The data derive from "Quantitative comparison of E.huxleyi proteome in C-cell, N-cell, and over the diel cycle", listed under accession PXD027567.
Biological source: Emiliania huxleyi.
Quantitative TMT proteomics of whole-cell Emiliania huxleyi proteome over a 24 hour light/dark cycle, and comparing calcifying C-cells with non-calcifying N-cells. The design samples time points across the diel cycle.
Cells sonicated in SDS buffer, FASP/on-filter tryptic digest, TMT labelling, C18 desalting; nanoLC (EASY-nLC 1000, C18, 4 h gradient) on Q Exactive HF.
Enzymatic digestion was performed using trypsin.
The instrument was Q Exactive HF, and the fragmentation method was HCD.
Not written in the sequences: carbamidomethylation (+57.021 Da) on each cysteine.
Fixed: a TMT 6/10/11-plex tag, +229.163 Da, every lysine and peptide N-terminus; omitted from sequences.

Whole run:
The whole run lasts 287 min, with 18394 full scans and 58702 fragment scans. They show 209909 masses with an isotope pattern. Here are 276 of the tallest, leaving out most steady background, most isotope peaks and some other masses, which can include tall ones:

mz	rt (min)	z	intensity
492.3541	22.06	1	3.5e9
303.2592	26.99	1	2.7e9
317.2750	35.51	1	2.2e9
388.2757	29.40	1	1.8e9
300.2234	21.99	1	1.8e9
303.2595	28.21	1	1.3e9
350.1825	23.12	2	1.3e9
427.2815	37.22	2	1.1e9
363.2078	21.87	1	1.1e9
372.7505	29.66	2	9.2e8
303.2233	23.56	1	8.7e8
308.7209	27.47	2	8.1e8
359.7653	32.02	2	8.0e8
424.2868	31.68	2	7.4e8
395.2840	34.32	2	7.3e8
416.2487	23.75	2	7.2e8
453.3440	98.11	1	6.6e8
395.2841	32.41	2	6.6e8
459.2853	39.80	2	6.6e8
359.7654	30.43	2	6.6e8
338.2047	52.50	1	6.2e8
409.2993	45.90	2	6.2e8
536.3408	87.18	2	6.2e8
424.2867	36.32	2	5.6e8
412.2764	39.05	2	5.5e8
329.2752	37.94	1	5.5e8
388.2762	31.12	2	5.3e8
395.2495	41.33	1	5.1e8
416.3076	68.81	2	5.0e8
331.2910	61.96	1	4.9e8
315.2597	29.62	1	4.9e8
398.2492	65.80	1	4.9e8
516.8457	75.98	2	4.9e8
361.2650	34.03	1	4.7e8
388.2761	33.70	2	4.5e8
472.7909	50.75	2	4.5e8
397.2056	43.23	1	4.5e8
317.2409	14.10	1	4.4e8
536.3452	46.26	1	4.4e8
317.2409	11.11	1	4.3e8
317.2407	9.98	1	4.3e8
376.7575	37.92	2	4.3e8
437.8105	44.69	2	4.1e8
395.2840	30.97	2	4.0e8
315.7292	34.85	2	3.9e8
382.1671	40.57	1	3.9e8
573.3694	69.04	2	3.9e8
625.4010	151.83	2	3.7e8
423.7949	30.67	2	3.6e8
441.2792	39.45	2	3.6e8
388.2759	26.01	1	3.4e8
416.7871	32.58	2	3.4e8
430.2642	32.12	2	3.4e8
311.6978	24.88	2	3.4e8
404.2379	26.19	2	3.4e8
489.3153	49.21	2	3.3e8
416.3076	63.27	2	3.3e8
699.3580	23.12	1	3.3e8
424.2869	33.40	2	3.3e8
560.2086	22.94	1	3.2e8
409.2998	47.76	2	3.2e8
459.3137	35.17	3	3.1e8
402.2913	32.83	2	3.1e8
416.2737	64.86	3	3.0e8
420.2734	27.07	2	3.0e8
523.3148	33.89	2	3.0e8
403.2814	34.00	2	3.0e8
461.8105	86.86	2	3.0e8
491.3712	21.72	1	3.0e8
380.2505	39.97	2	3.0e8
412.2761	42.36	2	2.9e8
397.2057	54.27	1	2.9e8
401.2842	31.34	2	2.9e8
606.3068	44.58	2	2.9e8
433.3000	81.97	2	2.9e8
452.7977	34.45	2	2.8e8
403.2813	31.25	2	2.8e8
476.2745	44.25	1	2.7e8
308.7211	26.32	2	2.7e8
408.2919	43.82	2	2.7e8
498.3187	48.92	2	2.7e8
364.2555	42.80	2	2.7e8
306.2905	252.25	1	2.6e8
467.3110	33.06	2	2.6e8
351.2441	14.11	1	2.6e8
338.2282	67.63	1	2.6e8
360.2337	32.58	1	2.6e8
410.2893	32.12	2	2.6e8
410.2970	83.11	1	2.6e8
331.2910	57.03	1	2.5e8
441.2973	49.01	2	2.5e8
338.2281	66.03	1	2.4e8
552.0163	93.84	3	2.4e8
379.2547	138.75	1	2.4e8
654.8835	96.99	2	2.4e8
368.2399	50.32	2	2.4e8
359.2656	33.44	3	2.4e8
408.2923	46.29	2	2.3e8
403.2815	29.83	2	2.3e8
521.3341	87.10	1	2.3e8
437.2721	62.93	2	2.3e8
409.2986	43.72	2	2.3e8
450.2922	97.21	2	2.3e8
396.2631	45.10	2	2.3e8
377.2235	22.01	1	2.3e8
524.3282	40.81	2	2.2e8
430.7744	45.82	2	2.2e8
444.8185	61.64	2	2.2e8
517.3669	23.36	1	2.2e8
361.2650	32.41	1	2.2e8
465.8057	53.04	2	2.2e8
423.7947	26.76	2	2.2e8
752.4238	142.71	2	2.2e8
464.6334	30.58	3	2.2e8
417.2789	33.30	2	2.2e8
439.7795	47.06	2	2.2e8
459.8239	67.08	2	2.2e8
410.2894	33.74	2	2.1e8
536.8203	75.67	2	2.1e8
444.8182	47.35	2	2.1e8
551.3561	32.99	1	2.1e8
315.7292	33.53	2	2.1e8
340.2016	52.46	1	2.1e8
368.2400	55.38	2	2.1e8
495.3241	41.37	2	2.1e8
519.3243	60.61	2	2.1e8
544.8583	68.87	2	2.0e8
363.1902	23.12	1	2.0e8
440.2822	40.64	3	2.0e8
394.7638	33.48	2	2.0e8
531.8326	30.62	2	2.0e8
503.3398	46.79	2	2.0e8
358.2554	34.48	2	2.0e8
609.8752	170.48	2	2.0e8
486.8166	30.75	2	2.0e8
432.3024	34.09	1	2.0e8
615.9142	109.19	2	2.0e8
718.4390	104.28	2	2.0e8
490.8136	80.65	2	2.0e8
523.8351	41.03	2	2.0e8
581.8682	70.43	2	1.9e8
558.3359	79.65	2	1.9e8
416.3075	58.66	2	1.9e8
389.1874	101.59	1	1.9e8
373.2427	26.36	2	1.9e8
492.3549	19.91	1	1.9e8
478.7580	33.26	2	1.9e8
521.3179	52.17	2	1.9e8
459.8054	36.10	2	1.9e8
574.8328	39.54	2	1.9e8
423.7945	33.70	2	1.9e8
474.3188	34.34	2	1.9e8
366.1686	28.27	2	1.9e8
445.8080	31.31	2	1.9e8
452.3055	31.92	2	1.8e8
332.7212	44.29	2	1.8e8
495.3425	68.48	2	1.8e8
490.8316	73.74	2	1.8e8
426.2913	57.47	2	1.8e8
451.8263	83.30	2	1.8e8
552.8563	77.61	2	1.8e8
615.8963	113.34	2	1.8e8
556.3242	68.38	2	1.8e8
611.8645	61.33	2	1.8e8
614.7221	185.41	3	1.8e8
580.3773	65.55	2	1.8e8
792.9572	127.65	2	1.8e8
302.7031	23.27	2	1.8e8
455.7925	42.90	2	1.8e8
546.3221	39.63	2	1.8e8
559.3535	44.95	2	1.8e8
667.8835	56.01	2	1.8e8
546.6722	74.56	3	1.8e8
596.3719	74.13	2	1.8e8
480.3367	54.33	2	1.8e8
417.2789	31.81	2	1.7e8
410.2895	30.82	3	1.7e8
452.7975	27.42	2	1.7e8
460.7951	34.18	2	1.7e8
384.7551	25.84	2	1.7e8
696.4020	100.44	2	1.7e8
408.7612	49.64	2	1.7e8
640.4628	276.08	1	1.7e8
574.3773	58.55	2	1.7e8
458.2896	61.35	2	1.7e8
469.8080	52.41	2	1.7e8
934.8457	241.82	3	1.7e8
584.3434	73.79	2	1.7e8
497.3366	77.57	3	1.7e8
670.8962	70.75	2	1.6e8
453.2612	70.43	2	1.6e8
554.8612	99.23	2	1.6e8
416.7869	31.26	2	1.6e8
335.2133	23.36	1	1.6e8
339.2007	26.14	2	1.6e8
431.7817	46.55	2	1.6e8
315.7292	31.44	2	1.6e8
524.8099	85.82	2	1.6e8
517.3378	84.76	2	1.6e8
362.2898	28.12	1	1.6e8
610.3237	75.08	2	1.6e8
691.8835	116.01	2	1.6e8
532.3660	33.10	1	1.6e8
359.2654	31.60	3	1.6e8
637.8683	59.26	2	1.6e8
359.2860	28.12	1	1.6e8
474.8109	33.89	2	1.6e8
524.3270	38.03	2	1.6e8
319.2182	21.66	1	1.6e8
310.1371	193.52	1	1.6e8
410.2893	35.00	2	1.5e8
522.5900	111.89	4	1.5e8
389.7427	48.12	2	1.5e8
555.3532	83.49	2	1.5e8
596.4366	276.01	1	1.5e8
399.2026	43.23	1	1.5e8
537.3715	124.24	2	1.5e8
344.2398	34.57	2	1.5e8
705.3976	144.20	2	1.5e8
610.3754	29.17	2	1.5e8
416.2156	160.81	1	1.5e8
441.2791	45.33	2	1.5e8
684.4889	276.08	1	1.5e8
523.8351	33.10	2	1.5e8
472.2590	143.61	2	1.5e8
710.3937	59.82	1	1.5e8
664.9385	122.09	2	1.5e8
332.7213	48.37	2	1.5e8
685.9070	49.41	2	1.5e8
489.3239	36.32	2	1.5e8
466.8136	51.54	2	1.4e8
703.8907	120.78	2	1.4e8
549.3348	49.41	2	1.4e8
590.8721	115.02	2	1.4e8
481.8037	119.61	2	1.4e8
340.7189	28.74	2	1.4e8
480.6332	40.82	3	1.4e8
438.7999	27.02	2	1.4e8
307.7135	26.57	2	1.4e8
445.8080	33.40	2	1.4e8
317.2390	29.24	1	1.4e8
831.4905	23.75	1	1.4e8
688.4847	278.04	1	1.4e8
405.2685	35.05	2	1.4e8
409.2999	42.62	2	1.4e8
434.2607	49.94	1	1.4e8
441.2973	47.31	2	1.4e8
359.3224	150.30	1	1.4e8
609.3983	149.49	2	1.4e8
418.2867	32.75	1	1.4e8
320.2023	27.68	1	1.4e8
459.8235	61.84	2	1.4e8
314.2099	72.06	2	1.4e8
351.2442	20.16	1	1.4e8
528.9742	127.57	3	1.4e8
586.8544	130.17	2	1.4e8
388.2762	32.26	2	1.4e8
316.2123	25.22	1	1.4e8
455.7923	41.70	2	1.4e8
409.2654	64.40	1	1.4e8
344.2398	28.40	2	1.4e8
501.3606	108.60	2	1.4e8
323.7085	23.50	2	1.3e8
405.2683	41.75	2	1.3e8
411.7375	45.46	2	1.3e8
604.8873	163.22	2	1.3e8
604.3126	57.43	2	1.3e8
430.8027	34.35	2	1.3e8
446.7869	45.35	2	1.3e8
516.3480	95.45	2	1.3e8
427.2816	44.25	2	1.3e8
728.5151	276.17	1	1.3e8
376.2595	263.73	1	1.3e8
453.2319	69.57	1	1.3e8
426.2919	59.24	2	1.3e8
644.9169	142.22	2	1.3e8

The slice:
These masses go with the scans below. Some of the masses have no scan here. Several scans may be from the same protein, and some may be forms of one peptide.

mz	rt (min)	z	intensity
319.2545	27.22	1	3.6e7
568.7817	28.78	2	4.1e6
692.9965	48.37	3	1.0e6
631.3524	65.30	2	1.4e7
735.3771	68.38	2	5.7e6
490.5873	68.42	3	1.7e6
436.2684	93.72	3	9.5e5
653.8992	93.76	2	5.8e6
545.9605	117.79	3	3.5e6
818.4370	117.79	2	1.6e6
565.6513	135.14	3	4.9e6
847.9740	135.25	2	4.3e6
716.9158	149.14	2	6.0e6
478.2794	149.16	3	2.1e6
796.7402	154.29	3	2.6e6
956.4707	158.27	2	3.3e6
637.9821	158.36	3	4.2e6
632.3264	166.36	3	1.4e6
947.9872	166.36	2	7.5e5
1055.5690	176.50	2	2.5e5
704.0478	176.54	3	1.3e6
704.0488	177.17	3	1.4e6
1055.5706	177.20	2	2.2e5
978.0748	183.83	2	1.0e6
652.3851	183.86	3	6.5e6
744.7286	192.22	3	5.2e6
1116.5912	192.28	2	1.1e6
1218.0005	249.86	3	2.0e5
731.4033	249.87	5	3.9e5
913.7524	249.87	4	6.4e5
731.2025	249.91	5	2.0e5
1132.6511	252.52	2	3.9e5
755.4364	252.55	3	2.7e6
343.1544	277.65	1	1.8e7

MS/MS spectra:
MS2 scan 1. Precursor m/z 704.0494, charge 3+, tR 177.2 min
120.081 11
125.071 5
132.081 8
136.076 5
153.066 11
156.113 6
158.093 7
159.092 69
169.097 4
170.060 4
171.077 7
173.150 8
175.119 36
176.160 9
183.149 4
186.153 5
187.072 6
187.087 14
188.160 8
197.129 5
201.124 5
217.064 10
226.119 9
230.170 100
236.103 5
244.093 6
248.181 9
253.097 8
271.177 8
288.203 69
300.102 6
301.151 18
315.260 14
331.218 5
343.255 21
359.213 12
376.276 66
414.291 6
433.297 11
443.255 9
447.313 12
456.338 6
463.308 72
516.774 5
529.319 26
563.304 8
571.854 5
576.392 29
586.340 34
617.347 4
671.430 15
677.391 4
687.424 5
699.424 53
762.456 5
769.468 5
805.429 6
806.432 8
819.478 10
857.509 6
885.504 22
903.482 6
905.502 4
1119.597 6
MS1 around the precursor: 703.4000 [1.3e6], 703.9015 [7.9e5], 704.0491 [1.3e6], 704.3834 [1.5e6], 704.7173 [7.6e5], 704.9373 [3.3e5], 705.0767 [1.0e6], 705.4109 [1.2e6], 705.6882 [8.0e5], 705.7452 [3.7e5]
Assigned peaks: 376.28 [y1 +K], 463.31 [y2 +S], 576.39 [y3 +I], 762.46 [y5 +GE], 819.48 [y6 +G], 343.26 [b1 +L], 414.29 [b2 +A], 529.32 [b3 +D], 586.34 [b4 +G], 699.42 [b5 +L], 885.50 [b6 +W], 687.42 [y4-H2O], 315.26 [a1], 671.43 [a5], 857.51 [a6], 187.07 [internal AD], 201.12 [internal IS], 244.09 [internal ADG], 159.09 [immonium W], 230.17 [cleaved tag]
Best hit: LADGLWM[Oxidation]STAGGEISK, 99%
From: Photosynthesis system II assembly factor Ycf48/Hcf136-like domain-containing protein (EMIHUDRAFT_425813, R1FSS4)

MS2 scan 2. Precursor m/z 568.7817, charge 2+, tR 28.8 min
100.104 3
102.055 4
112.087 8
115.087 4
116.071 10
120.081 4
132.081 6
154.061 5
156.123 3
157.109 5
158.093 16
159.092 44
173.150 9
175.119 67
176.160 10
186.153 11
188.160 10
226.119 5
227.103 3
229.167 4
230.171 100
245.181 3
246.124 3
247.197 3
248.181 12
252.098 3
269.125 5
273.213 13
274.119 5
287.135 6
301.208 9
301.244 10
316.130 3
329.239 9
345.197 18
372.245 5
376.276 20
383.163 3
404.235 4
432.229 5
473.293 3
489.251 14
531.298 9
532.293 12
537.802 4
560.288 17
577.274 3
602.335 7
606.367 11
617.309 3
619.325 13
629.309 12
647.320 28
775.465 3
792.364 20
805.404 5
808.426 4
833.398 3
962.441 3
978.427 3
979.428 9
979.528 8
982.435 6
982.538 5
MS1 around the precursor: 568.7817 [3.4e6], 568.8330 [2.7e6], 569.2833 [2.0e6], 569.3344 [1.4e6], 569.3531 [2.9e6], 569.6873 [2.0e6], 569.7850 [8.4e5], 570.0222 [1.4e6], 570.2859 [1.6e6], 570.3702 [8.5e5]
Assigned peaks: 175.12 [y1 +R], 577.27 [y4 +SWE], 792.36 [y7 +SGA], 345.20 [b1 +D], 432.23 [b2 +S], 489.25 [b3 +G], 560.29 [b4 +A], 647.32 [b5 +S], 833.40 [b6 +W], 962.44 [b7 +E], 157.11 [y1-H2O], 158.09 [y1-NH3], 287.14 [y2-NH3], 629.31 [b5-H2O], 404.24 [a2], 532.29 [a4], 619.33 [a5], 805.40 [a6], 102.06 [immonium E], 112.09 [immonium R-NH3], 159.09 [immonium W], 230.17 [cleaved tag]
Best hit: DSGASWER, 90%
From: Photosynthesis system II assembly factor Ycf48/Hcf136-like domain-containing protein (EMIHUDRAFT_425813, R1FSS4)

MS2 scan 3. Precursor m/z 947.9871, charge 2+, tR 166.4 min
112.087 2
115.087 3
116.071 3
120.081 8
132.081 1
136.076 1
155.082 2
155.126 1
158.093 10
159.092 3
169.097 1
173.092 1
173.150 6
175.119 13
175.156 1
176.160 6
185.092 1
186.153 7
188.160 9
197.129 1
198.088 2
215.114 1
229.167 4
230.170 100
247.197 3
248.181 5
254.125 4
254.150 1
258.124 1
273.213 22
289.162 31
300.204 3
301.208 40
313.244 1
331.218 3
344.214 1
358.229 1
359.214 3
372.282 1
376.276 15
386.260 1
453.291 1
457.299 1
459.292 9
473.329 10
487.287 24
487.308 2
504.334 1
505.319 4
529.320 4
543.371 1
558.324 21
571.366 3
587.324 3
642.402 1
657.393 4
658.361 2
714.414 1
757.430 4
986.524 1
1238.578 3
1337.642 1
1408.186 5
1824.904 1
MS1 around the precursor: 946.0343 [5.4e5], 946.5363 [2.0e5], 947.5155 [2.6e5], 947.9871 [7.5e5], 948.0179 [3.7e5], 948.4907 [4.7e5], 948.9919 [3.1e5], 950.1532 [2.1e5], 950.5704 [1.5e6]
Assigned peaks: 175.12 [y1 +R], 289.16 [y3 +GG], 1238.58 [y14], 1337.64 [y15 +V], 301.21 [b1 +A], 487.29 [b2 +W], 558.32 [b3 +A], 657.39 [b4 +V], 714.41 [b5 +G], 986.52 [b9], 158.09 [y1-NH3], 215.11 [y2-NH3], 273.21 [a1], 459.29 [a2], 258.12 [internal WA], 112.09 [immonium R-NH3], 120.08 [immonium F], 159.09 [immonium W], 230.17 [cleaved tag]
Best hit: AWAVGGGGTIFGSTDGGR, 90%
From: Photosynthesis system II assembly factor Ycf48/Hcf136-like domain-containing protein (EMIHUDRAFT_425813, R1FSS4)

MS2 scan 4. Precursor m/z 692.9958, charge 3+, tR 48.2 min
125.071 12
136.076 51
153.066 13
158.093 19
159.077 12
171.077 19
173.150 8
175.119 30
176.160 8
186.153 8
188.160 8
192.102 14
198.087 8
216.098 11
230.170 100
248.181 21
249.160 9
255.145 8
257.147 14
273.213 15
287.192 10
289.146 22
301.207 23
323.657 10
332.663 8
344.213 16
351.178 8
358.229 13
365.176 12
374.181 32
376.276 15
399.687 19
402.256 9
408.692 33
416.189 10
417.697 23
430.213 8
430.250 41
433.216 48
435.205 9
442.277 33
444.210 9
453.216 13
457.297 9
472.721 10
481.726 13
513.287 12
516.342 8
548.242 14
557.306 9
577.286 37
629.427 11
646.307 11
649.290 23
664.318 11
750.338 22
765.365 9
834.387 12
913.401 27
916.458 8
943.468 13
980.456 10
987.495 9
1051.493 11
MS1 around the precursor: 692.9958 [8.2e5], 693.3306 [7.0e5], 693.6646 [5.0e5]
Assigned peaks: 175.12 [y1 +R], 433.22 [y4 +NSG], 548.24 [y5 +D], 649.29 [y6 +T], 750.34 [y7 +T], 913.40 [y8 +Y], 301.21 [b1 +A], 430.25 [b2 +E], 577.29 [b3 +M[Oxidation]], 664.32 [b4 +S], 765.37 [b5 +T], 980.46 [b8 +SAG], 1051.49 [b9 +A], 158.09 [y1-NH3], 416.19 [y4-NH3], 513.29 [b3-CH4SO], 646.31 [b4-H2O], 834.39 [b6-H2O], 916.46 [b8-CH4SO], 987.50 [b9-CH4SO], 273.21 [a1], 402.26 [a2], 198.09 [internal SAG-H2O], 216.10 [internal SAG], 136.08 [immonium Y], 230.17 [cleaved tag]
Best hit: AEM[Oxidation]STSAGAIYTTDNSGR, 99%
From: Photosynthesis system II assembly factor Ycf48/Hcf136-like domain-containing protein (EMIHUDRAFT_425813, R1FSS4)

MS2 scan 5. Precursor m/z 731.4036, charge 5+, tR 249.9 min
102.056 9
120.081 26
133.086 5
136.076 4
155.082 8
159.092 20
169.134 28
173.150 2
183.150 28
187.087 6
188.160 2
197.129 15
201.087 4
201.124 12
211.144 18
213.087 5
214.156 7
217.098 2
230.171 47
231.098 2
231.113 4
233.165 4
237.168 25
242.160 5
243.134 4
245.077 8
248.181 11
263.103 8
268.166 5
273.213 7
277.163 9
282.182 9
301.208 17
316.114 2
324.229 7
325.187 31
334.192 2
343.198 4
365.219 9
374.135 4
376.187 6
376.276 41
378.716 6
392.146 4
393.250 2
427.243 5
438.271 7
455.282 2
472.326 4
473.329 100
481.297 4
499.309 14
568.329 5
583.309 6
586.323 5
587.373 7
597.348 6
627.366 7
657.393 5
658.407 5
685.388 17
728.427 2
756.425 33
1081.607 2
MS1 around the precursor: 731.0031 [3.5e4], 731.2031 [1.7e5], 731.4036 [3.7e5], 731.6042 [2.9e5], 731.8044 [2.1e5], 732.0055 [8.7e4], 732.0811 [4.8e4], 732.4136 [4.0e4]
Assigned peaks: 376.28 [y1 +K], 473.33 [y2 +P], 237.17 [y2++], 587.37 [y3 +N], 658.41 [y4 +A], 301.21 [b1 +A], 499.31 [b3 +PT], 685.39 [b4 +W], 756.43 [b5 +A], 481.30 [b3-H2O], 273.21 [a1], 657.39 [a4], 728.43 [a5], 169.13 [internal PV-CO], 183.15 [internal LP-CO], 197.13 [internal PV], 201.09 [internal EA], 211.14 [internal LP], 213.09 [internal TE-H2O], 231.10 [internal TE], 243.13 [internal IE], 245.08 [internal DE], 263.10 [internal FD], 268.17 [internal APV], 282.18 [internal PLA], 316.11 [internal DEA], 324.23 [internal LPL], 325.19 [internal PVQ], 374.14 [internal EFD-H2O], 376.19 [internal LFD], 392.15 [internal EFD], 438.27 [internal PVQL], 583.31 [internal PLATEA], 586.32 [internal PILFD], 102.06 [immonium E], 120.08 [immonium F], 159.09 [immonium W], 230.17 [cleaved tag]
Best hit: APTWAPVQLPLATEAPILFDIEFDEANPK as its M+1 isotope, 90%
From: Photosynthesis system II assembly factor Ycf48/Hcf136-like domain-containing protein (EMIHUDRAFT_425813, R1FSS4)

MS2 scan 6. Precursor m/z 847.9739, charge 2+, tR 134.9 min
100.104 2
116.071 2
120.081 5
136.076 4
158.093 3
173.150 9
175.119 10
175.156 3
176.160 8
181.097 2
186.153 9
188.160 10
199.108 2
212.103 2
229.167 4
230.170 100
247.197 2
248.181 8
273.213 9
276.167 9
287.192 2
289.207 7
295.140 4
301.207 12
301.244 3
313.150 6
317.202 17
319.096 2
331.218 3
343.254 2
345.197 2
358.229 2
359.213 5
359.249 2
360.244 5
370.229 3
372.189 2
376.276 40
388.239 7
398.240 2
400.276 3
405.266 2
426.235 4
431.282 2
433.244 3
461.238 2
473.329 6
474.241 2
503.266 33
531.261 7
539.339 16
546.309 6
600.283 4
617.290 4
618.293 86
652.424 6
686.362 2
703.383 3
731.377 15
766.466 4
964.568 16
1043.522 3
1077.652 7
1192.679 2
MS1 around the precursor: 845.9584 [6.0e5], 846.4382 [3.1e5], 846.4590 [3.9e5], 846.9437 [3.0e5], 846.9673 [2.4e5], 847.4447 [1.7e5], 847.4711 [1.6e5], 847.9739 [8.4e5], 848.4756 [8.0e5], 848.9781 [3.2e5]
Assigned peaks: 376.28 [y1 +K], 539.34 [y2 +Y], 652.42 [y3 +L], 766.47 [y4 +N], 964.57 [y6 +PT], 1077.65 [y7 +L], 1192.68 [y8 +D], 317.20 [b1 +S], 388.24 [b2 +A], 503.27 [b3 +D], 618.29 [b4 +D], 731.38 [b5 +L], 1043.52 [b8 +PTN], 359.25 [y1-NH3], 370.23 [b2-H2O], 600.28 [b4-H2O], 289.21 [a1], 360.24 [a2], 703.38 [a5], 181.10 [internal PT-H2O], 199.11 [internal PT], 295.14 [internal PTN-H2O], 313.15 [internal PTN], 426.24 [internal LPTN], 136.08 [immonium Y], 230.17 [cleaved tag]
Best hit: SADDLPTNLYK, 99%
From: Photosynthesis system II assembly factor Ycf48/Hcf136-like domain-containing protein (EMIHUDRAFT_425813, R1FSS4)

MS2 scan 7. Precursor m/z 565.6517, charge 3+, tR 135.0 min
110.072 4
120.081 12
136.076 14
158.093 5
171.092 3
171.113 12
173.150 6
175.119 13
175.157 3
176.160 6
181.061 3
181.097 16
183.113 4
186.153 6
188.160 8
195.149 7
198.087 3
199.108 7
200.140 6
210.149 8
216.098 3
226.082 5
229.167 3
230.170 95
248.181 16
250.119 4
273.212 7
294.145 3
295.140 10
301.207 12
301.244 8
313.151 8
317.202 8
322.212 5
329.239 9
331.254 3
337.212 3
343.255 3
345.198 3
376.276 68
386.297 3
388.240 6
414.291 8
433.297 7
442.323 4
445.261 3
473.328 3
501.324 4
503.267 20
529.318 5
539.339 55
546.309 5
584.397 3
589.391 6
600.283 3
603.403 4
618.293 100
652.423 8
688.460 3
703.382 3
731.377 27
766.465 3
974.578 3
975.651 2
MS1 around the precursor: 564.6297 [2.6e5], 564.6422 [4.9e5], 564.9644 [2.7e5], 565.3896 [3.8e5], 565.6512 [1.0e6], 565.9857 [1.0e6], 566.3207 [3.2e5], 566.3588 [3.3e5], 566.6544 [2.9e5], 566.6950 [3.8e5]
The same neutral mass as scan 6, in a different charge state and at about the same time. Recurring here: that scan's b2, b3, b4, b5, y1, y2, y3 and y4.
Assigned peaks: 376.28 [y1 +K], 539.34 [y2 +Y], 652.42 [y3 +L], 766.47 [y4 +N], 317.20 [b1 +S], 388.24 [b2 +A], 503.27 [b3 +D], 618.29 [b4 +D], 731.38 [b5 +L], 600.28 [b4-H2O], 703.38 [a5], 171.11 [internal PT-CO], 181.10 [internal PT-H2O], 198.09 [internal TN-H2O], 199.11 [internal PT], 216.10 [internal TN], 295.14 [internal PTN-H2O], 313.15 [internal PTN], 136.08 [immonium Y], 230.17 [cleaved tag]
Best hit: SADDLPTNLYK, 99%
From: Photosynthesis system II assembly factor Ycf48/Hcf136-like domain-containing protein (EMIHUDRAFT_425813, R1FSS4)

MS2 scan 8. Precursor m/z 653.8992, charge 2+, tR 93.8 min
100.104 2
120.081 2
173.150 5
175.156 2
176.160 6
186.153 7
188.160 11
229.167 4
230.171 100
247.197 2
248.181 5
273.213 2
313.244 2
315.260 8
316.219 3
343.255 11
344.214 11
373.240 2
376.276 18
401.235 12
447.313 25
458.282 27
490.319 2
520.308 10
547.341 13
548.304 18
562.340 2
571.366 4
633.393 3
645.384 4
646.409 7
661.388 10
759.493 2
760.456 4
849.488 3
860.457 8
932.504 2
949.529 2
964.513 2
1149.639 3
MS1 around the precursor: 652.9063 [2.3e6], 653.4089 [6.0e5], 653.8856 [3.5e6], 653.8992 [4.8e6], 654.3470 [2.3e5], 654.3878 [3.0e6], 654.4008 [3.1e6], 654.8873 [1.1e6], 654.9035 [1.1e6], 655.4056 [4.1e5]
Assigned peaks: 376.28 [y1 +K], 490.32 [y2 +N], 547.34 [y3 +G], 646.41 [y4 +V], 759.49 [y5 +I], 344.21 [b1 +N], 401.24 [b2 +G], 548.30 [b3 +F], 661.39 [b4 +I], 760.46 [b5 +V], 316.22 [a1], 373.24 [a2], 520.31 [a3], 633.39 [a4], 645.38 [precursor-NH3++], 120.08 [immonium F], 230.17 [cleaved tag]
Best hit: NGFIVGNK, 99%
From: Photosynthesis system II assembly factor Ycf48/Hcf136-like domain-containing protein (EMIHUDRAFT_425813, R1FSS4)

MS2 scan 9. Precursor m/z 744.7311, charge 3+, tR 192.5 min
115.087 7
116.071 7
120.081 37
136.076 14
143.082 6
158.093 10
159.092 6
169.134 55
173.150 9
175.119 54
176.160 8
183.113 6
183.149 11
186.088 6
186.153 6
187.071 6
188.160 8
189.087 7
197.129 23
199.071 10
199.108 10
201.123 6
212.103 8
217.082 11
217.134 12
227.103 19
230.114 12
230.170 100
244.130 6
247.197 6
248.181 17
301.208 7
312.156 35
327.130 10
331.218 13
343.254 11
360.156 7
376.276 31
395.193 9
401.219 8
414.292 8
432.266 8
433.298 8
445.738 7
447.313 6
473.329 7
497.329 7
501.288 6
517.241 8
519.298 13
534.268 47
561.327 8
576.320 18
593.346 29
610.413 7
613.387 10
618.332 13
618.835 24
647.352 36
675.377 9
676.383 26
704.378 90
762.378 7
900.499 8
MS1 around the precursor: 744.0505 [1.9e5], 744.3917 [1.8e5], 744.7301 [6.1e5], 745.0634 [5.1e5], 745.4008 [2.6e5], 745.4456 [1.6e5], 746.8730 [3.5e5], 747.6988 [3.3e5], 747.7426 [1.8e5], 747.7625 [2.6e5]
Assigned peaks: 175.12 [y1 +R], 534.27 [y4 +PFD], 647.35 [y5 +I], 762.38 [y6 +D], 331.22 [b1 +T], 432.27 [b2 +T], 519.30 [b3 +S], 576.32 [b4 +G], 704.38 [b5 +Q], 900.50 [b7 +PV], 158.09 [y1-NH3], 517.24 [y4-NH3], 501.29 [b3-H2O], 676.38 [a5], 312.16 [internal PVD], 360.16 [internal PFD], 120.08 [immonium F], 230.17 [cleaved tag]
Best hit: TTSGQPVDTQLIDIPFDR, 99%
From: Photosynthesis system II assembly factor Ycf48/Hcf136-like domain-containing protein (EMIHUDRAFT_425813, R1FSS4)

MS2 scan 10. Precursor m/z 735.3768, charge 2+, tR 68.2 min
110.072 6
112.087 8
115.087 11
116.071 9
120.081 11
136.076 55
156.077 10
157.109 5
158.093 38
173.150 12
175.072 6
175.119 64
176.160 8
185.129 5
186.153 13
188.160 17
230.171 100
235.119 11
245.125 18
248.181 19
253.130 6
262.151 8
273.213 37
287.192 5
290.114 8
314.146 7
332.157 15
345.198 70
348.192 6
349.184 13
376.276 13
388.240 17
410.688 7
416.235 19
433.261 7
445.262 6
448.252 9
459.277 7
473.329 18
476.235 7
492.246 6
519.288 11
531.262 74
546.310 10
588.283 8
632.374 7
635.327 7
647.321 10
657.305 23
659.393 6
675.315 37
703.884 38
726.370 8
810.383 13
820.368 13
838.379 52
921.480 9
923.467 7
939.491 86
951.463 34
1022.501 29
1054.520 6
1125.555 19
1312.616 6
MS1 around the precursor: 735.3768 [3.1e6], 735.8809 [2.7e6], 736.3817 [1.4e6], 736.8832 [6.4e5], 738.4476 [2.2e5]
Assigned peaks: 175.12 [y1 +R], 262.15 [y2 +S], 349.18 [y3 +S], 448.25 [y4 +V], 519.29 [y5 +A], 632.37 [y6 +L], 939.49 [y9 +GSY], 1054.52 [y10 +D], 1125.56 [y11 +A], 345.20 [b1 +D], 416.24 [b2 +A], 531.26 [b3 +D], 588.28 [b4 +G], 675.32 [b5 +S], 838.38 [b6 +Y], 951.46 [b7 +L], 1022.50 [b8 +A], 157.11 [y1-H2O], 158.09 [y1-NH3], 245.13 [y2-NH3], 332.16 [y3-NH3], 921.48 [y9-H2O], 657.31 [b5-H2O], 820.37 [b6-H2O], 388.24 [a2], 647.32 [a5], 810.38 [a6], 923.47 [a7], 726.37 [precursor-H2O++], 175.07 [internal SS], 185.13 [internal LA], 348.19 [internal YLA], 112.09 [immonium R-NH3], 136.08 [immonium Y], 230.17 [cleaved tag]
Best hit: DADGSYLAVSSR, 99%
From: Photosynthesis system II assembly factor Ycf48/Hcf136-like domain-containing protein (EMIHUDRAFT_425813, R1FSS4)

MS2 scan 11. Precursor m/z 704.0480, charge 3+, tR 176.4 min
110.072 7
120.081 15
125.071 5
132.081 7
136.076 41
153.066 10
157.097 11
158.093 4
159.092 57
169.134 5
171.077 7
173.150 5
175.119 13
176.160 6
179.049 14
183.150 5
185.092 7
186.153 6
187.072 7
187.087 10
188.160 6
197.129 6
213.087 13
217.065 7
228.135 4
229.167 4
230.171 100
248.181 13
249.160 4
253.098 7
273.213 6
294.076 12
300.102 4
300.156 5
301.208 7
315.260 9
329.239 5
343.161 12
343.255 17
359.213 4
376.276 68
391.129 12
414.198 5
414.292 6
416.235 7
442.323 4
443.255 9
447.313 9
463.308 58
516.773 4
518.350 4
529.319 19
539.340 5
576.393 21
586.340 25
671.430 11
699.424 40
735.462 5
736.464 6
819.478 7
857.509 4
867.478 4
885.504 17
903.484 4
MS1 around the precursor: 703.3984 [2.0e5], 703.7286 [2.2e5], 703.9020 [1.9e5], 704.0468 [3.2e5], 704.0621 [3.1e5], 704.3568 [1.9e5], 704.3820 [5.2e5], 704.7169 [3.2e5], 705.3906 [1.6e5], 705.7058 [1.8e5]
The same precursor as scan 1. Shared peaks include that scan's b3, b4, b5, b6, y1, y2, y3 and y6.
Assigned peaks: 376.28 [y1 +K], 463.31 [y2 +S], 576.39 [y3 +I], 819.48 [y6 +GGE], 343.26 [b1 +L], 414.29 [b2 +A], 529.32 [b3 +D], 586.34 [b4 +G], 699.42 [b5 +L], 885.50 [b6 +W], 315.26 [a1], 671.43 [a5], 857.51 [a6], 187.07 [internal AD], 300.16 [internal GEI], 159.09 [immonium W], 230.17 [cleaved tag]
Best hit: LADGLWM[Oxidation]STAGGEISK, 99%
From: Photosynthesis system II assembly factor Ycf48/Hcf136-like domain-containing protein (EMIHUDRAFT_425813, R1FSS4)

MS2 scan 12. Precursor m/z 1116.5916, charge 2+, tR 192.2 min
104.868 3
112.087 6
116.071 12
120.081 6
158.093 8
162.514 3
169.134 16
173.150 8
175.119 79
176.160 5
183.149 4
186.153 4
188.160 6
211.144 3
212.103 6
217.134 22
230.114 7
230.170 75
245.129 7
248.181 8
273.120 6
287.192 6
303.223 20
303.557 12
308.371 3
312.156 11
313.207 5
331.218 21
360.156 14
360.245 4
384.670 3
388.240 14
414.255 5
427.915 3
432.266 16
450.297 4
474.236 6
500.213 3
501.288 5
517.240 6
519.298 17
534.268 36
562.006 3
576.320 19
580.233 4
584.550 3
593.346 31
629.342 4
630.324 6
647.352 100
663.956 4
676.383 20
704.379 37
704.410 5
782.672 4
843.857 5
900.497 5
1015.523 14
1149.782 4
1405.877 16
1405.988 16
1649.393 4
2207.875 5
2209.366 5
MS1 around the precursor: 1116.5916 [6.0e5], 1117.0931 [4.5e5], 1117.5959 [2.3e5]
The same neutral mass as scan 9, in a different charge state and at about the same time. Shared peaks include scan 9's b2, b3, b4, b5, b7, y1, y4 and y5.
Assigned peaks: 175.12 [y1 +R], 534.27 [y4 +PFD], 647.35 [y5 +I], 331.22 [b1 +T], 432.27 [b2 +T], 519.30 [b3 +S], 576.32 [b4 +G], 704.38 [b5 +Q], 900.50 [b7 +PV], 1015.52 [b8 +D], 158.09 [y1-NH3], 273.12 [y2-NH3], 517.24 [y4-NH3], 629.34 [y5-H2O], 630.32 [y5-NH3], 414.26 [b2-H2O], 501.29 [b3-H2O], 303.22 [a1], 676.38 [a5], 183.15 [internal IP-CO], 211.14 [internal IP], 212.10 [internal TQ-H2O], 217.13 [internal PF-CO], 230.11 [internal TQ], 245.13 [internal PF], 312.16 [internal PVD], 360.16 [internal PFD], 112.09 [immonium R-NH3], 120.08 [immonium F], 230.17 [cleaved tag]
Best hit: TTSGQPVDTQLIDIPFDR, 99%
From: Photosynthesis system II assembly factor Ycf48/Hcf136-like domain-containing protein (EMIHUDRAFT_425813, R1FSS4)

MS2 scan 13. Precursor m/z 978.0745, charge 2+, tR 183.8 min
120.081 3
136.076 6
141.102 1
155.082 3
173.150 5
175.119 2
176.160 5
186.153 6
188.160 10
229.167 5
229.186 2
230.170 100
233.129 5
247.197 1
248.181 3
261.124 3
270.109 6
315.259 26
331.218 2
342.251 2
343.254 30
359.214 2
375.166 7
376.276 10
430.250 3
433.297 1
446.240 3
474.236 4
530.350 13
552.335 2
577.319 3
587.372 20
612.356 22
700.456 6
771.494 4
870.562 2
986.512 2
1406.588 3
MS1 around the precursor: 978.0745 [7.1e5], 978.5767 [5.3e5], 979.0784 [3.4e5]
Assigned peaks: 376.28 [y1 +K], 433.30 [y2 +G], 530.35 [y3 +P], 587.37 [y4 +G], 700.46 [y5 +L], 771.49 [y6 +A], 870.56 [y7 +V], 343.25 [b1 +L], 612.36 [b4 +PGD], 986.51 [b7 +PYN], 315.26 [a1], 155.08 [internal PG], 233.13 [internal PY-CO], 261.12 [internal PY], 270.11 [internal PGD], 375.17 [internal PYN], 474.24 [internal PYNV], 136.08 [immonium Y], 230.17 [cleaved tag]
Best hit: LPGDPYNVVALGPGK, 99%
From: Photosynthesis system II assembly factor Ycf48/Hcf136-like domain-containing protein (EMIHUDRAFT_425813, R1FSS4)

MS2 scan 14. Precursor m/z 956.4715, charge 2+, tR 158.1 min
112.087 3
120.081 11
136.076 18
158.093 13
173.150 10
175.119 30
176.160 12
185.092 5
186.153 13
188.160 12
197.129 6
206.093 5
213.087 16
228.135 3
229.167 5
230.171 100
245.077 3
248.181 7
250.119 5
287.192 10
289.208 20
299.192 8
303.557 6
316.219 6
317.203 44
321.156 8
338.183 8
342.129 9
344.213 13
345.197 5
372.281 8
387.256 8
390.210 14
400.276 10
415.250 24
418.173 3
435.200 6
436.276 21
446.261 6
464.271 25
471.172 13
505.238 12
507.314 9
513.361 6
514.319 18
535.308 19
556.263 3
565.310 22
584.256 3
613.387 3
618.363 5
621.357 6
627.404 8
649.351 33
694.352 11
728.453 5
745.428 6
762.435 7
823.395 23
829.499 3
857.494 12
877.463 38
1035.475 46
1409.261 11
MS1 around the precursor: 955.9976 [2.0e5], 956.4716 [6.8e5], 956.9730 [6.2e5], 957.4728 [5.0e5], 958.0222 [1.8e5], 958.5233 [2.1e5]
Assigned peaks: 175.12 [y1 +R], 338.18 [y2 +Y], 565.31 [y4 +IN], 694.35 [y5 +E], 823.40 [y6 +E], 1035.48 [y8 +PD], 317.20 [b1 +S], 464.27 [b2 +F], 535.31 [b3 +A], 649.35 [b4 +N], 762.44 [b5 +L], 877.46 [b6 +D], 158.09 [y1-NH3], 321.16 [y2-NH3], 435.20 [y3-NH3], 446.26 [b2-H2O], 289.21 [a1], 436.28 [a2], 507.31 [a3], 621.36 [a4], 185.09 [internal DP-CO], 213.09 [internal DP], 228.14 [internal NL], 245.08 [internal DE], 342.13 [internal PDE], 471.17 [internal PDEE], 584.26 [internal PDEEI], 112.09 [immonium R-NH3], 120.08 [immonium F], 136.08 [immonium Y], 230.17 [cleaved tag]
Best hit: SFANLDPDEEINYR, 99%
From: Photosynthesis system II assembly factor Ycf48/Hcf136-like domain-containing protein (EMIHUDRAFT_425813, R1FSS4)

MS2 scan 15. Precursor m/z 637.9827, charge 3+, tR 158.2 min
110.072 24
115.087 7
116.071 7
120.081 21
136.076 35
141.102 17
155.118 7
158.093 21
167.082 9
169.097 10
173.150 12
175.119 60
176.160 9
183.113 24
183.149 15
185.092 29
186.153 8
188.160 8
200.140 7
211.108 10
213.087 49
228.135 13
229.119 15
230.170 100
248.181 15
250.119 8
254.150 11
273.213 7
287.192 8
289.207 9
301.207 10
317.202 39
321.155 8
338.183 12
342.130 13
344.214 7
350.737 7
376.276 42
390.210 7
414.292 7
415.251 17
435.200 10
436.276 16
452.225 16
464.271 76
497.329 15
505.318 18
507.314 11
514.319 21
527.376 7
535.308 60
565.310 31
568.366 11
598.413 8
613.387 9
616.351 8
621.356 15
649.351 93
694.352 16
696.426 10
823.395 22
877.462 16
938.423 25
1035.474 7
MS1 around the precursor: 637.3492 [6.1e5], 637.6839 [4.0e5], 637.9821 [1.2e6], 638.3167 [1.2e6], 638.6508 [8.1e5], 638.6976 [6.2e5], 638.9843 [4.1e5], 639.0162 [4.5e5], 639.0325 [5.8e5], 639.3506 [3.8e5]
Same neutral mass as scan 14, in a different charge state and at about the same time. Recurring here: that scan's b4, b6, y1, y2, y4, y5, y6 and y8.
Assigned peaks: 175.12 [y1 +R], 338.18 [y2 +Y], 452.23 [y3 +N], 565.31 [y4 +I], 694.35 [y5 +E], 823.40 [y6 +E], 938.42 [y7 +D], 1035.47 [y8 +P], 317.20 [b1 +S], 464.27 [b2 +F], 535.31 [b3 +A], 649.35 [b4 +N], 877.46 [b6 +LD], 158.09 [y1-NH3], 321.16 [y2-NH3], 435.20 [y3-NH3], 289.21 [a1], 436.28 [a2], 507.31 [a3], 621.36 [a4], 185.09 [internal DP-CO], 200.14 [internal NL-CO], 213.09 [internal DP], 228.14 [internal NL], 229.12 [internal LD], 342.13 [internal PDE], 120.08 [immonium F], 136.08 [immonium Y], 230.17 [cleaved tag]
Best hit: SFANLDPDEEINYR, 99%
From: Photosynthesis system II assembly factor Ycf48/Hcf136-like domain-containing protein (EMIHUDRAFT_425813, R1FSS4)

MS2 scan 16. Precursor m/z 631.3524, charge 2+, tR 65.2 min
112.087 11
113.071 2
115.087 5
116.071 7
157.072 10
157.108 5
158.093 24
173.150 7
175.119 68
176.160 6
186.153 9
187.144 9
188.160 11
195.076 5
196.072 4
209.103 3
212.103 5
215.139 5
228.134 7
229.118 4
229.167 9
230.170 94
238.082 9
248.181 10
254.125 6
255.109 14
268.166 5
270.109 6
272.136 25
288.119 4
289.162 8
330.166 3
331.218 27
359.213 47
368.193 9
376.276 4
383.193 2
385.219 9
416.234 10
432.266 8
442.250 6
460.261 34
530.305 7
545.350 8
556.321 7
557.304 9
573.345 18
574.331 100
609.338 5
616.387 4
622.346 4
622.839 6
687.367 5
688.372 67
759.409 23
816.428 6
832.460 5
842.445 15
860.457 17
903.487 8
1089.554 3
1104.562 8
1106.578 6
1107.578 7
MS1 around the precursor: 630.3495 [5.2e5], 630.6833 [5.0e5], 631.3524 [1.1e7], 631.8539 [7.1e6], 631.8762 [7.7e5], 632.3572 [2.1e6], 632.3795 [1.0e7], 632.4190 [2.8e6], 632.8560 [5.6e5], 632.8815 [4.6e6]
Assigned peaks: 175.12 [y1 +R], 289.16 [y2 +N], 574.33 [y5 +ATL], 903.49 [y8 +TID], 359.21 [b1 +E], 460.26 [b2 +T], 573.35 [b3 +I], 688.37 [b4 +D], 759.41 [b5 +A], 860.46 [b6 +T], 157.11 [y1-H2O], 158.09 [y1-NH3], 272.14 [y2-NH3], 385.22 [y3-NH3], 556.32 [y5-H2O], 557.30 [y5-NH3], 442.25 [b2-H2O], 842.45 [b6-H2O], 331.22 [a1], 432.27 [a2], 545.35 [a3], 832.46 [a6], 622.35 [precursor-H2O++], 622.84 [precursor-NH3++], 187.14 [internal TI-CO], 215.14 [internal TI], 228.13 [internal LN], 229.12 [internal ID], 270.11 [internal DAT-H2O], 288.12 [internal DAT], 330.17 [internal TID], 112.09 [immonium R-NH3], 230.17 [cleaved tag]
Best hit: ETIDATLNR, 99%
From: Photosynthesis system II assembly factor Ycf48/Hcf136-like domain-containing protein (EMIHUDRAFT_425813, R1FSS4)

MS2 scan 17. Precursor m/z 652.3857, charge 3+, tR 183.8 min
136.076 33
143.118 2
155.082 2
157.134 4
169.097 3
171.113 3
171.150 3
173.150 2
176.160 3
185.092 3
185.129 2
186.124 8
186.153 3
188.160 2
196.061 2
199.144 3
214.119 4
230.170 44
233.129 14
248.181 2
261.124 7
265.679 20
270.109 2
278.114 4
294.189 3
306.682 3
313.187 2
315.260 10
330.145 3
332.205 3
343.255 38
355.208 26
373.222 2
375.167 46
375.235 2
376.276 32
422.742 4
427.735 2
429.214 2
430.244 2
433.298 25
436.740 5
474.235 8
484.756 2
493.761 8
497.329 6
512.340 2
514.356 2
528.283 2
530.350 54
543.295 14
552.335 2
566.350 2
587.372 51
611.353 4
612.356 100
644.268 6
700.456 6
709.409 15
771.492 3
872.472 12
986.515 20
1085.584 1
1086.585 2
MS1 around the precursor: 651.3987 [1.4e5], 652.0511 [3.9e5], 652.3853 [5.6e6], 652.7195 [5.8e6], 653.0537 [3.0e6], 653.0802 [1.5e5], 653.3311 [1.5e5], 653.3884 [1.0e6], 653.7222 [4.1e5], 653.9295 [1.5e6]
The same neutral mass as scan 13, in a different charge state and at about the same time. The peaks in common include that scan's b4, b7, y1, y2, y3, y4, y5 and y6.
Assigned peaks: 376.28 [y1 +K], 433.30 [y2 +G], 530.35 [y3 +P], 265.68 [y3++], 587.37 [y4 +G], 294.19 [y4++], 700.46 [y5 +L], 771.49 [y6 +A], 343.26 [b1 +L], 497.33 [b3 +PG], 612.36 [b4 +D], 709.41 [b5 +P], 872.47 [b6 +Y], 986.52 [b7 +N], 1085.58 [b8 +V], 512.34 [y3-H2O], 315.26 [a1], 143.12 [internal VA-CO], 155.08 [internal PG], 157.13 [internal AL-CO], 171.11 [internal VA], 171.15 [internal VV-CO], 185.13 [internal AL], 186.12 [internal NV-CO], 199.14 [internal VV], 214.12 [internal NV], 233.13 [internal PY-CO], 261.12 [internal PY], 270.11 [internal PGD], 278.11 [internal YN], 313.19 [internal NVV], 375.17 [internal PYN], 474.24 [internal PYNV], 644.27 [internal PGDPYN], 136.08 [immonium Y], 230.17 [cleaved tag], 1086.59 [b8 M+1]
Best hit: LPGDPYNVVALGPGK, 99%
From: Photosynthesis system II assembly factor Ycf48/Hcf136-like domain-containing protein (EMIHUDRAFT_425813, R1FSS4)

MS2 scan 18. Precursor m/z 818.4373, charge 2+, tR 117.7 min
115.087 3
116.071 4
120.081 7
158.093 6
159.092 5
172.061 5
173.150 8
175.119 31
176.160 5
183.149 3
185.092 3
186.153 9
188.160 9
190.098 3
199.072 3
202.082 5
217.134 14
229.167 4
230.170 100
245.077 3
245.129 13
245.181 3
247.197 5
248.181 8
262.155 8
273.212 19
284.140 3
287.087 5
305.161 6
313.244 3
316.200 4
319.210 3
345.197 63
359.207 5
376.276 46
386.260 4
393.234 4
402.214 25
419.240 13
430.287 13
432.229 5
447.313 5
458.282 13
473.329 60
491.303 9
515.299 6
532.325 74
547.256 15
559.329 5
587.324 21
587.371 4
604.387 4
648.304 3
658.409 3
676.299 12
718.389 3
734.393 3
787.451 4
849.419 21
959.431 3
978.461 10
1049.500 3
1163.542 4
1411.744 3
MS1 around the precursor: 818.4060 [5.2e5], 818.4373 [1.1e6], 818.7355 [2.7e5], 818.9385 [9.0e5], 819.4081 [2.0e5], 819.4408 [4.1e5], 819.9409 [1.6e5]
Assigned peaks: 376.28 [y1 +K], 473.33 [y2 +P], 587.37 [y3 +N], 658.41 [y4 +A], 787.45 [y5 +E], 345.20 [b1 +D], 458.28 [b2 +I], 587.32 [b3 +E], 734.39 [b4 +F], 849.42 [b5 +D], 978.46 [b6 +E], 1049.50 [b7 +A], 1163.54 [b8 +N], 430.29 [a2], 559.33 [a3], 120.08 [immonium F], 230.17 [cleaved tag]
Best hit: DIEFDEANPK, 99%
From: Photosynthesis system II assembly factor Ycf48/Hcf136-like domain-containing protein (EMIHUDRAFT_425813, R1FSS4)

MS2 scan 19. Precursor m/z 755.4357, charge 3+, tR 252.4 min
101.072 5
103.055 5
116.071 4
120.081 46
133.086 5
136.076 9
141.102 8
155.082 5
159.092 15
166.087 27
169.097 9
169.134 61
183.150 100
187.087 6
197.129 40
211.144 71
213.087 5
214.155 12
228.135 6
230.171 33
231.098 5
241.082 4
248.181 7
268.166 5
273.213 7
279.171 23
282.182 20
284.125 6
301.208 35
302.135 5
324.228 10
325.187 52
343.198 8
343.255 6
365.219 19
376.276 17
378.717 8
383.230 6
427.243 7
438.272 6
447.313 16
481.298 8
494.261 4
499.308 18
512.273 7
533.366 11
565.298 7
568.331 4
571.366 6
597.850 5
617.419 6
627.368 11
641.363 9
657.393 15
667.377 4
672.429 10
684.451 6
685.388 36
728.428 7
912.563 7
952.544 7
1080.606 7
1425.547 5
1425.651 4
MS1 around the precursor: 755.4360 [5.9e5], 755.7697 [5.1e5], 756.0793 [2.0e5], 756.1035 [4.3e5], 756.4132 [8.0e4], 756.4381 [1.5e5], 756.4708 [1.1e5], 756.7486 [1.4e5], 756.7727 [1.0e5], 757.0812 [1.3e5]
Assigned peaks: 166.09 [y1 +F], 279.17 [y2 +L], 301.21 [b1 +A], 499.31 [b3 +PT], 685.39 [b4 +W], 952.54 [b7 +APV], 1080.61 [b8 +Q], 481.30 [b3-H2O], 667.38 [b4-H2O], 273.21 [a1], 657.39 [a4], 268.17 [internal APV], 282.18 [internal PLA], 284.13 [internal ATE-H2O], 302.14 [internal ATE], 324.23 [internal LPL], 325.19 [internal PVQ], 383.23 [internal PLAT], 438.27 [internal PVQL], 512.27 [internal PLATE], 101.07 [immonium Q], 120.08 [immonium F], 159.09 [immonium W], 230.17 [cleaved tag]
Best hit: APTWAPVQLPLATEAPILF, 90%
From: Photosynthesis system II assembly factor Ycf48/Hcf136-like domain-containing protein (EMIHUDRAFT_425813, R1FSS4)

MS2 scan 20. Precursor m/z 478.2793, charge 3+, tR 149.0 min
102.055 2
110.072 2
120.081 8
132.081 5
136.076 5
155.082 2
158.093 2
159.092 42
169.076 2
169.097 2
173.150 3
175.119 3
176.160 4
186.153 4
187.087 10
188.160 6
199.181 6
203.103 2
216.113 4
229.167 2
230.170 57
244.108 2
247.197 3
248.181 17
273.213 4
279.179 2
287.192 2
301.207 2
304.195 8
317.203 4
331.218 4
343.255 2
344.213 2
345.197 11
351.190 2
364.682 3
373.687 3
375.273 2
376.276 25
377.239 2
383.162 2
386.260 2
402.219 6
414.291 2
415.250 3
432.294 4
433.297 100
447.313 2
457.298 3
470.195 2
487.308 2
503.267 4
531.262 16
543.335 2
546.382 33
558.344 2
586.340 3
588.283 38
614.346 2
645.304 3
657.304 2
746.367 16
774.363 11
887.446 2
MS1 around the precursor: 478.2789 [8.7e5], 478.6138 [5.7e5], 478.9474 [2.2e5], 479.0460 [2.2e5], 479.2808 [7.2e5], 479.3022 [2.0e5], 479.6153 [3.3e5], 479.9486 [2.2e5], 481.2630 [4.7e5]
Assigned peaks: 376.28 [y1 +K], 433.30 [y2 +G], 546.38 [y3 +I], 345.20 [b1 +D], 402.22 [b2 +G], 531.26 [b3 +E], 588.28 [b4 +G], 774.36 [b5 +W], 887.45 [b6 +I], 317.20 [a1], 503.27 [a3], 746.37 [a5], 216.11 [internal GW-CO], 244.11 [internal GW], 102.06 [immonium E], 159.09 [immonium W], 230.17 [cleaved tag]
Best hit: DGEGWIIGK, 99%
From: Photosynthesis system II assembly factor Ycf48/Hcf136-like domain-containing protein (EMIHUDRAFT_425813, R1FSS4)

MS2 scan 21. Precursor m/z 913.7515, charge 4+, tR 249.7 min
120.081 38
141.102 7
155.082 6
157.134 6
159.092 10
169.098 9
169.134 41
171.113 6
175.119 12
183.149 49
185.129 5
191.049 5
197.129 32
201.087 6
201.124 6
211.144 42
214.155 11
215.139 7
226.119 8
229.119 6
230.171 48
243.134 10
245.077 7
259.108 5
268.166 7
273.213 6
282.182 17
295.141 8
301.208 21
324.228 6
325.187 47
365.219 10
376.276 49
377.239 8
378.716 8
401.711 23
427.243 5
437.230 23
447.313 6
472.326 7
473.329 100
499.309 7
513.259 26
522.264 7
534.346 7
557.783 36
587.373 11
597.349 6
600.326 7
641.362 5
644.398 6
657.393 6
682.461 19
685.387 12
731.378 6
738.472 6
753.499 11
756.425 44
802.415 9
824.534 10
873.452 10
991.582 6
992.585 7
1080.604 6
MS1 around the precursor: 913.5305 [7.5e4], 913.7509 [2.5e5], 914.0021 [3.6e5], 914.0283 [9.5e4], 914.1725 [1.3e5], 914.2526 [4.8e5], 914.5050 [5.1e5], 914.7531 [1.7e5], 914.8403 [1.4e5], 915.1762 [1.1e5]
Against scan 19, the neutral mass is about 1387.69 Da heavier. The peaks in common include scan 19's b1, b3, b4 and b8.
Assigned peaks: 376.28 [y1 +K], 473.33 [y2 +P], 587.37 [y3 +N], 301.21 [b1 +A], 499.31 [b3 +PT], 685.39 [b4 +W], 756.43 [b5 +A], 1080.60 [b8 +PVQ], 273.21 [a1], 657.39 [a4], 268.17 [internal APV], 282.18 [internal PLA], 324.23 [internal LPL], 325.19 [internal PVQ], 120.08 [immonium F], 159.09 [immonium W], 230.17 [cleaved tag]
Best hit: APTWAPVQLPLATEAPILFDIEFDEANPK, 90%
From: Photosynthesis system II assembly factor Ycf48/Hcf136-like domain-containing protein (EMIHUDRAFT_425813, R1FSS4)

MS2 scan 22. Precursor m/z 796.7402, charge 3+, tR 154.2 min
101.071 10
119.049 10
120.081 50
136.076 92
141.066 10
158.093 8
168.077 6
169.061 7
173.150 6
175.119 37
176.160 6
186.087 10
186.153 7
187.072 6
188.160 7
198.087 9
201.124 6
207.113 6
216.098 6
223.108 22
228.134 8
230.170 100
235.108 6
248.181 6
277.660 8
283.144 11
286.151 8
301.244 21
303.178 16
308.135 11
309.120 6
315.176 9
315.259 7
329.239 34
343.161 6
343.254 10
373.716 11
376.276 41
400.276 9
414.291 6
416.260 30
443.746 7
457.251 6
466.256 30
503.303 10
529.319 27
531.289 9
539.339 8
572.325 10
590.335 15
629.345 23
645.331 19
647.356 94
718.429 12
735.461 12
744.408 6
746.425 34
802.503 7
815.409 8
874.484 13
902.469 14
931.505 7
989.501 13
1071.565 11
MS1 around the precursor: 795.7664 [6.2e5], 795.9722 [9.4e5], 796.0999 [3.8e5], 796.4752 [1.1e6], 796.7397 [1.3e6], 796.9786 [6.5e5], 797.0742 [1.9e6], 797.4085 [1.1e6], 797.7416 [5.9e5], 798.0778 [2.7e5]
Assigned peaks: 175.12 [y1 +R], 303.18 [y2 +Q], 416.26 [y3 +I], 531.29 [y4 +D], 645.33 [y5 +N], 902.47 [y8 +GSI], 989.50 [y9 +S], 329.24 [b1 +V], 503.30 [b3 +SS], 590.34 [b4 +S], 647.36 [b5 +G], 746.43 [b6 +V], 874.48 [b7 +Q], 931.51 [b8 +G], 158.09 [y1-NH3], 286.15 [y2-NH3], 572.33 [b4-H2O], 629.35 [b5-H2O], 1071.57 [b10-H2O], 301.24 [a1], 718.43 [a6], 186.09 [internal QG], 198.09 [internal GAS-H2O], 201.12 [internal SI], 207.11 [internal FS-CO], 216.10 [internal GAS], 228.13 [internal VQ], 235.11 [internal FS], 343.16 [internal IND], 101.07 [immonium Q], 120.08 [immonium F], 136.08 [immonium Y], 230.17 [cleaved tag]
Best hit: VSSSGVQGASYFSGSINDIQR, 99%
From: Photosynthesis system II assembly factor Ycf48/Hcf136-like domain-containing protein (EMIHUDRAFT_425813, R1FSS4)

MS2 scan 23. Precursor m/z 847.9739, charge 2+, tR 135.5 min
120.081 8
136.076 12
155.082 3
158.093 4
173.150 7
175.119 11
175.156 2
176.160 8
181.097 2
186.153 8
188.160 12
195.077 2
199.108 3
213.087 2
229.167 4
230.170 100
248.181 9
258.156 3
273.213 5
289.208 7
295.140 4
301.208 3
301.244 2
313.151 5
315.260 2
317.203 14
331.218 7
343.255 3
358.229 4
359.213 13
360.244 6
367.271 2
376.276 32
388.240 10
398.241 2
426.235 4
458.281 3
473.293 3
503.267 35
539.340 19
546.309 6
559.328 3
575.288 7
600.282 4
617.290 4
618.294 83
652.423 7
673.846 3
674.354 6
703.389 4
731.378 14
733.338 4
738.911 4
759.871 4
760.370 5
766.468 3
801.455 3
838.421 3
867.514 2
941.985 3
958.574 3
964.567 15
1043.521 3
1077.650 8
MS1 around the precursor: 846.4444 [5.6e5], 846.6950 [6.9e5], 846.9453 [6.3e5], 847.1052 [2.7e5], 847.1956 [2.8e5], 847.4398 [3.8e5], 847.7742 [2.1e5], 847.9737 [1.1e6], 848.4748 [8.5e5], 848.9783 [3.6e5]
The same precursor as scan 6. Shared peaks include that scan's b5, b8, y1, y2, y3, y4, y6 and y7.
Assigned peaks: 376.28 [y1 +K], 539.34 [y2 +Y], 652.42 [y3 +L], 766.47 [y4 +N], 867.51 [y5 +T], 964.57 [y6 +P], 1077.65 [y7 +L], 317.20 [b1 +S], 388.24 [b2 +A], 503.27 [b3 +D], 618.29 [b4 +D], 731.38 [b5 +L], 1043.52 [b8 +PTN], 600.28 [b4-H2O], 289.21 [a1], 360.24 [a2], 181.10 [internal PT-H2O], 199.11 [internal PT], 295.14 [internal PTN-H2O], 313.15 [internal PTN], 426.24 [internal LPTN], 136.08 [immonium Y], 230.17 [cleaved tag]
Best hit: SADDLPTNLYK, 99%
From: Photosynthesis system II assembly factor Ycf48/Hcf136-like domain-containing protein (EMIHUDRAFT_425813, R1FSS4)

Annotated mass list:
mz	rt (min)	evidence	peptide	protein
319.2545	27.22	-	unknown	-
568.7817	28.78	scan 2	DSGASWER	Photosynthesis system II assembly factor Ycf48/Hcf136-like domain-containing protein (R1FSS4)
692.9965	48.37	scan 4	AEM[Oxidation]STSAGAIYTTDNSGR	Photosynthesis system II assembly factor Ycf48/Hcf136-like domain-containing protein (R1FSS4)
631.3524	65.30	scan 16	ETIDATLNR	Photosynthesis system II assembly factor Ycf48/Hcf136-like domain-containing protein (R1FSS4)
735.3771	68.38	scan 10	DADGSYLAVSSR	Photosynthesis system II assembly factor Ycf48/Hcf136-like domain-containing protein (R1FSS4)
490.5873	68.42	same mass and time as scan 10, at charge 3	DADGSYLAVSSR	Photosynthesis system II assembly factor Ycf48/Hcf136-like domain-containing protein (R1FSS4)
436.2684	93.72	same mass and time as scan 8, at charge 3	NGFIVGNK	Photosynthesis system II assembly factor Ycf48/Hcf136-like domain-containing protein (R1FSS4)
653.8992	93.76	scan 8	NGFIVGNK	Photosynthesis system II assembly factor Ycf48/Hcf136-like domain-containing protein (R1FSS4)
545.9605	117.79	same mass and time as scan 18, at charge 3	DIEFDEANPK	Photosynthesis system II assembly factor Ycf48/Hcf136-like domain-containing protein (R1FSS4)
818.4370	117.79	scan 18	DIEFDEANPK	Photosynthesis system II assembly factor Ycf48/Hcf136-like domain-containing protein (R1FSS4)
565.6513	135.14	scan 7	SADDLPTNLYK	Photosynthesis system II assembly factor Ycf48/Hcf136-like domain-containing protein (R1FSS4)
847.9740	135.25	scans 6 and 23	SADDLPTNLYK	Photosynthesis system II assembly factor Ycf48/Hcf136-like domain-containing protein (R1FSS4)
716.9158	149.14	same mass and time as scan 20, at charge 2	DGEGWIIGK	Photosynthesis system II assembly factor Ycf48/Hcf136-like domain-containing protein (R1FSS4)
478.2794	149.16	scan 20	DGEGWIIGK	Photosynthesis system II assembly factor Ycf48/Hcf136-like domain-containing protein (R1FSS4)
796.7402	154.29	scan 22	VSSSGVQGASYFSGSINDIQR	Photosynthesis system II assembly factor Ycf48/Hcf136-like domain-containing protein (R1FSS4)
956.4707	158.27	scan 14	SFANLDPDEEINYR	Photosynthesis system II assembly factor Ycf48/Hcf136-like domain-containing protein (R1FSS4)
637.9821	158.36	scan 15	SFANLDPDEEINYR	Photosynthesis system II assembly factor Ycf48/Hcf136-like domain-containing protein (R1FSS4)
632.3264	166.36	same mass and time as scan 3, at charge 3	AWAVGGGGTIFGSTDGGR	Photosynthesis system II assembly factor Ycf48/Hcf136-like domain-containing protein (R1FSS4)
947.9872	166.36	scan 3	AWAVGGGGTIFGSTDGGR	Photosynthesis system II assembly factor Ycf48/Hcf136-like domain-containing protein (R1FSS4)
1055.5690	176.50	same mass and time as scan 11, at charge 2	LADGLWM[Oxidation]STAGGEISK	Photosynthesis system II assembly factor Ycf48/Hcf136-like domain-containing protein (R1FSS4)
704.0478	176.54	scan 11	LADGLWM[Oxidation]STAGGEISK	Photosynthesis system II assembly factor Ycf48/Hcf136-like domain-containing protein (R1FSS4)
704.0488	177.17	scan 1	LADGLWM[Oxidation]STAGGEISK	Photosynthesis system II assembly factor Ycf48/Hcf136-like domain-containing protein (R1FSS4)
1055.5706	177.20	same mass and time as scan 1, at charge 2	LADGLWM[Oxidation]STAGGEISK	Photosynthesis system II assembly factor Ycf48/Hcf136-like domain-containing protein (R1FSS4)
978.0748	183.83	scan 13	LPGDPYNVVALGPGK	Photosynthesis system II assembly factor Ycf48/Hcf136-like domain-containing protein (R1FSS4)
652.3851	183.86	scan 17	LPGDPYNVVALGPGK	Photosynthesis system II assembly factor Ycf48/Hcf136-like domain-containing protein (R1FSS4)
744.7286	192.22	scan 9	TTSGQPVDTQLIDIPFDR	Photosynthesis system II assembly factor Ycf48/Hcf136-like domain-containing protein (R1FSS4)
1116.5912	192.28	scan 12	TTSGQPVDTQLIDIPFDR	Photosynthesis system II assembly factor Ycf48/Hcf136-like domain-containing protein (R1FSS4)
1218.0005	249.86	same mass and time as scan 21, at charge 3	APTWAPVQLPLATEAPILFDIEFDEANPK	Photosynthesis system II assembly factor Ycf48/Hcf136-like domain-containing protein (R1FSS4)
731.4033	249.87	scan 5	APTWAPVQLPLATEAPILFDIEFDEANPK as its M+1 isotope	Photosynthesis system II assembly factor Ycf48/Hcf136-like domain-containing protein (R1FSS4)
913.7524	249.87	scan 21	APTWAPVQLPLATEAPILFDIEFDEANPK	Photosynthesis system II assembly factor Ycf48/Hcf136-like domain-containing protein (R1FSS4)
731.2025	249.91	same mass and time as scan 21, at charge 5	APTWAPVQLPLATEAPILFDIEFDEANPK	Photosynthesis system II assembly factor Ycf48/Hcf136-like domain-containing protein (R1FSS4)
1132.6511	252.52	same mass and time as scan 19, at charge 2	APTWAPVQLPLATEAPILF	Photosynthesis system II assembly factor Ycf48/Hcf136-like domain-containing protein (R1FSS4)
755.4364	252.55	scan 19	APTWAPVQLPLATEAPILF	Photosynthesis system II assembly factor Ycf48/Hcf136-like domain-containing protein (R1FSS4)
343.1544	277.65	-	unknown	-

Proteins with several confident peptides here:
- Scans 1, 2, 3, 4, 5, 6, 7, 8, 9, 10, 11, 12, 13, 14, 15, 16, 17, 18, 19, 20, 21, 22 and 23: 16 peptides of Photosynthesis system II assembly factor Ycf48/Hcf136-like domain-containing protein (EMIHUDRAFT_425813, R1FSS4). These scans cover residues 70-106, 123-136, 144-152, 161-168, 175-207, 215-256, 282-315, 337-354 and 361-371 of its 442 residues.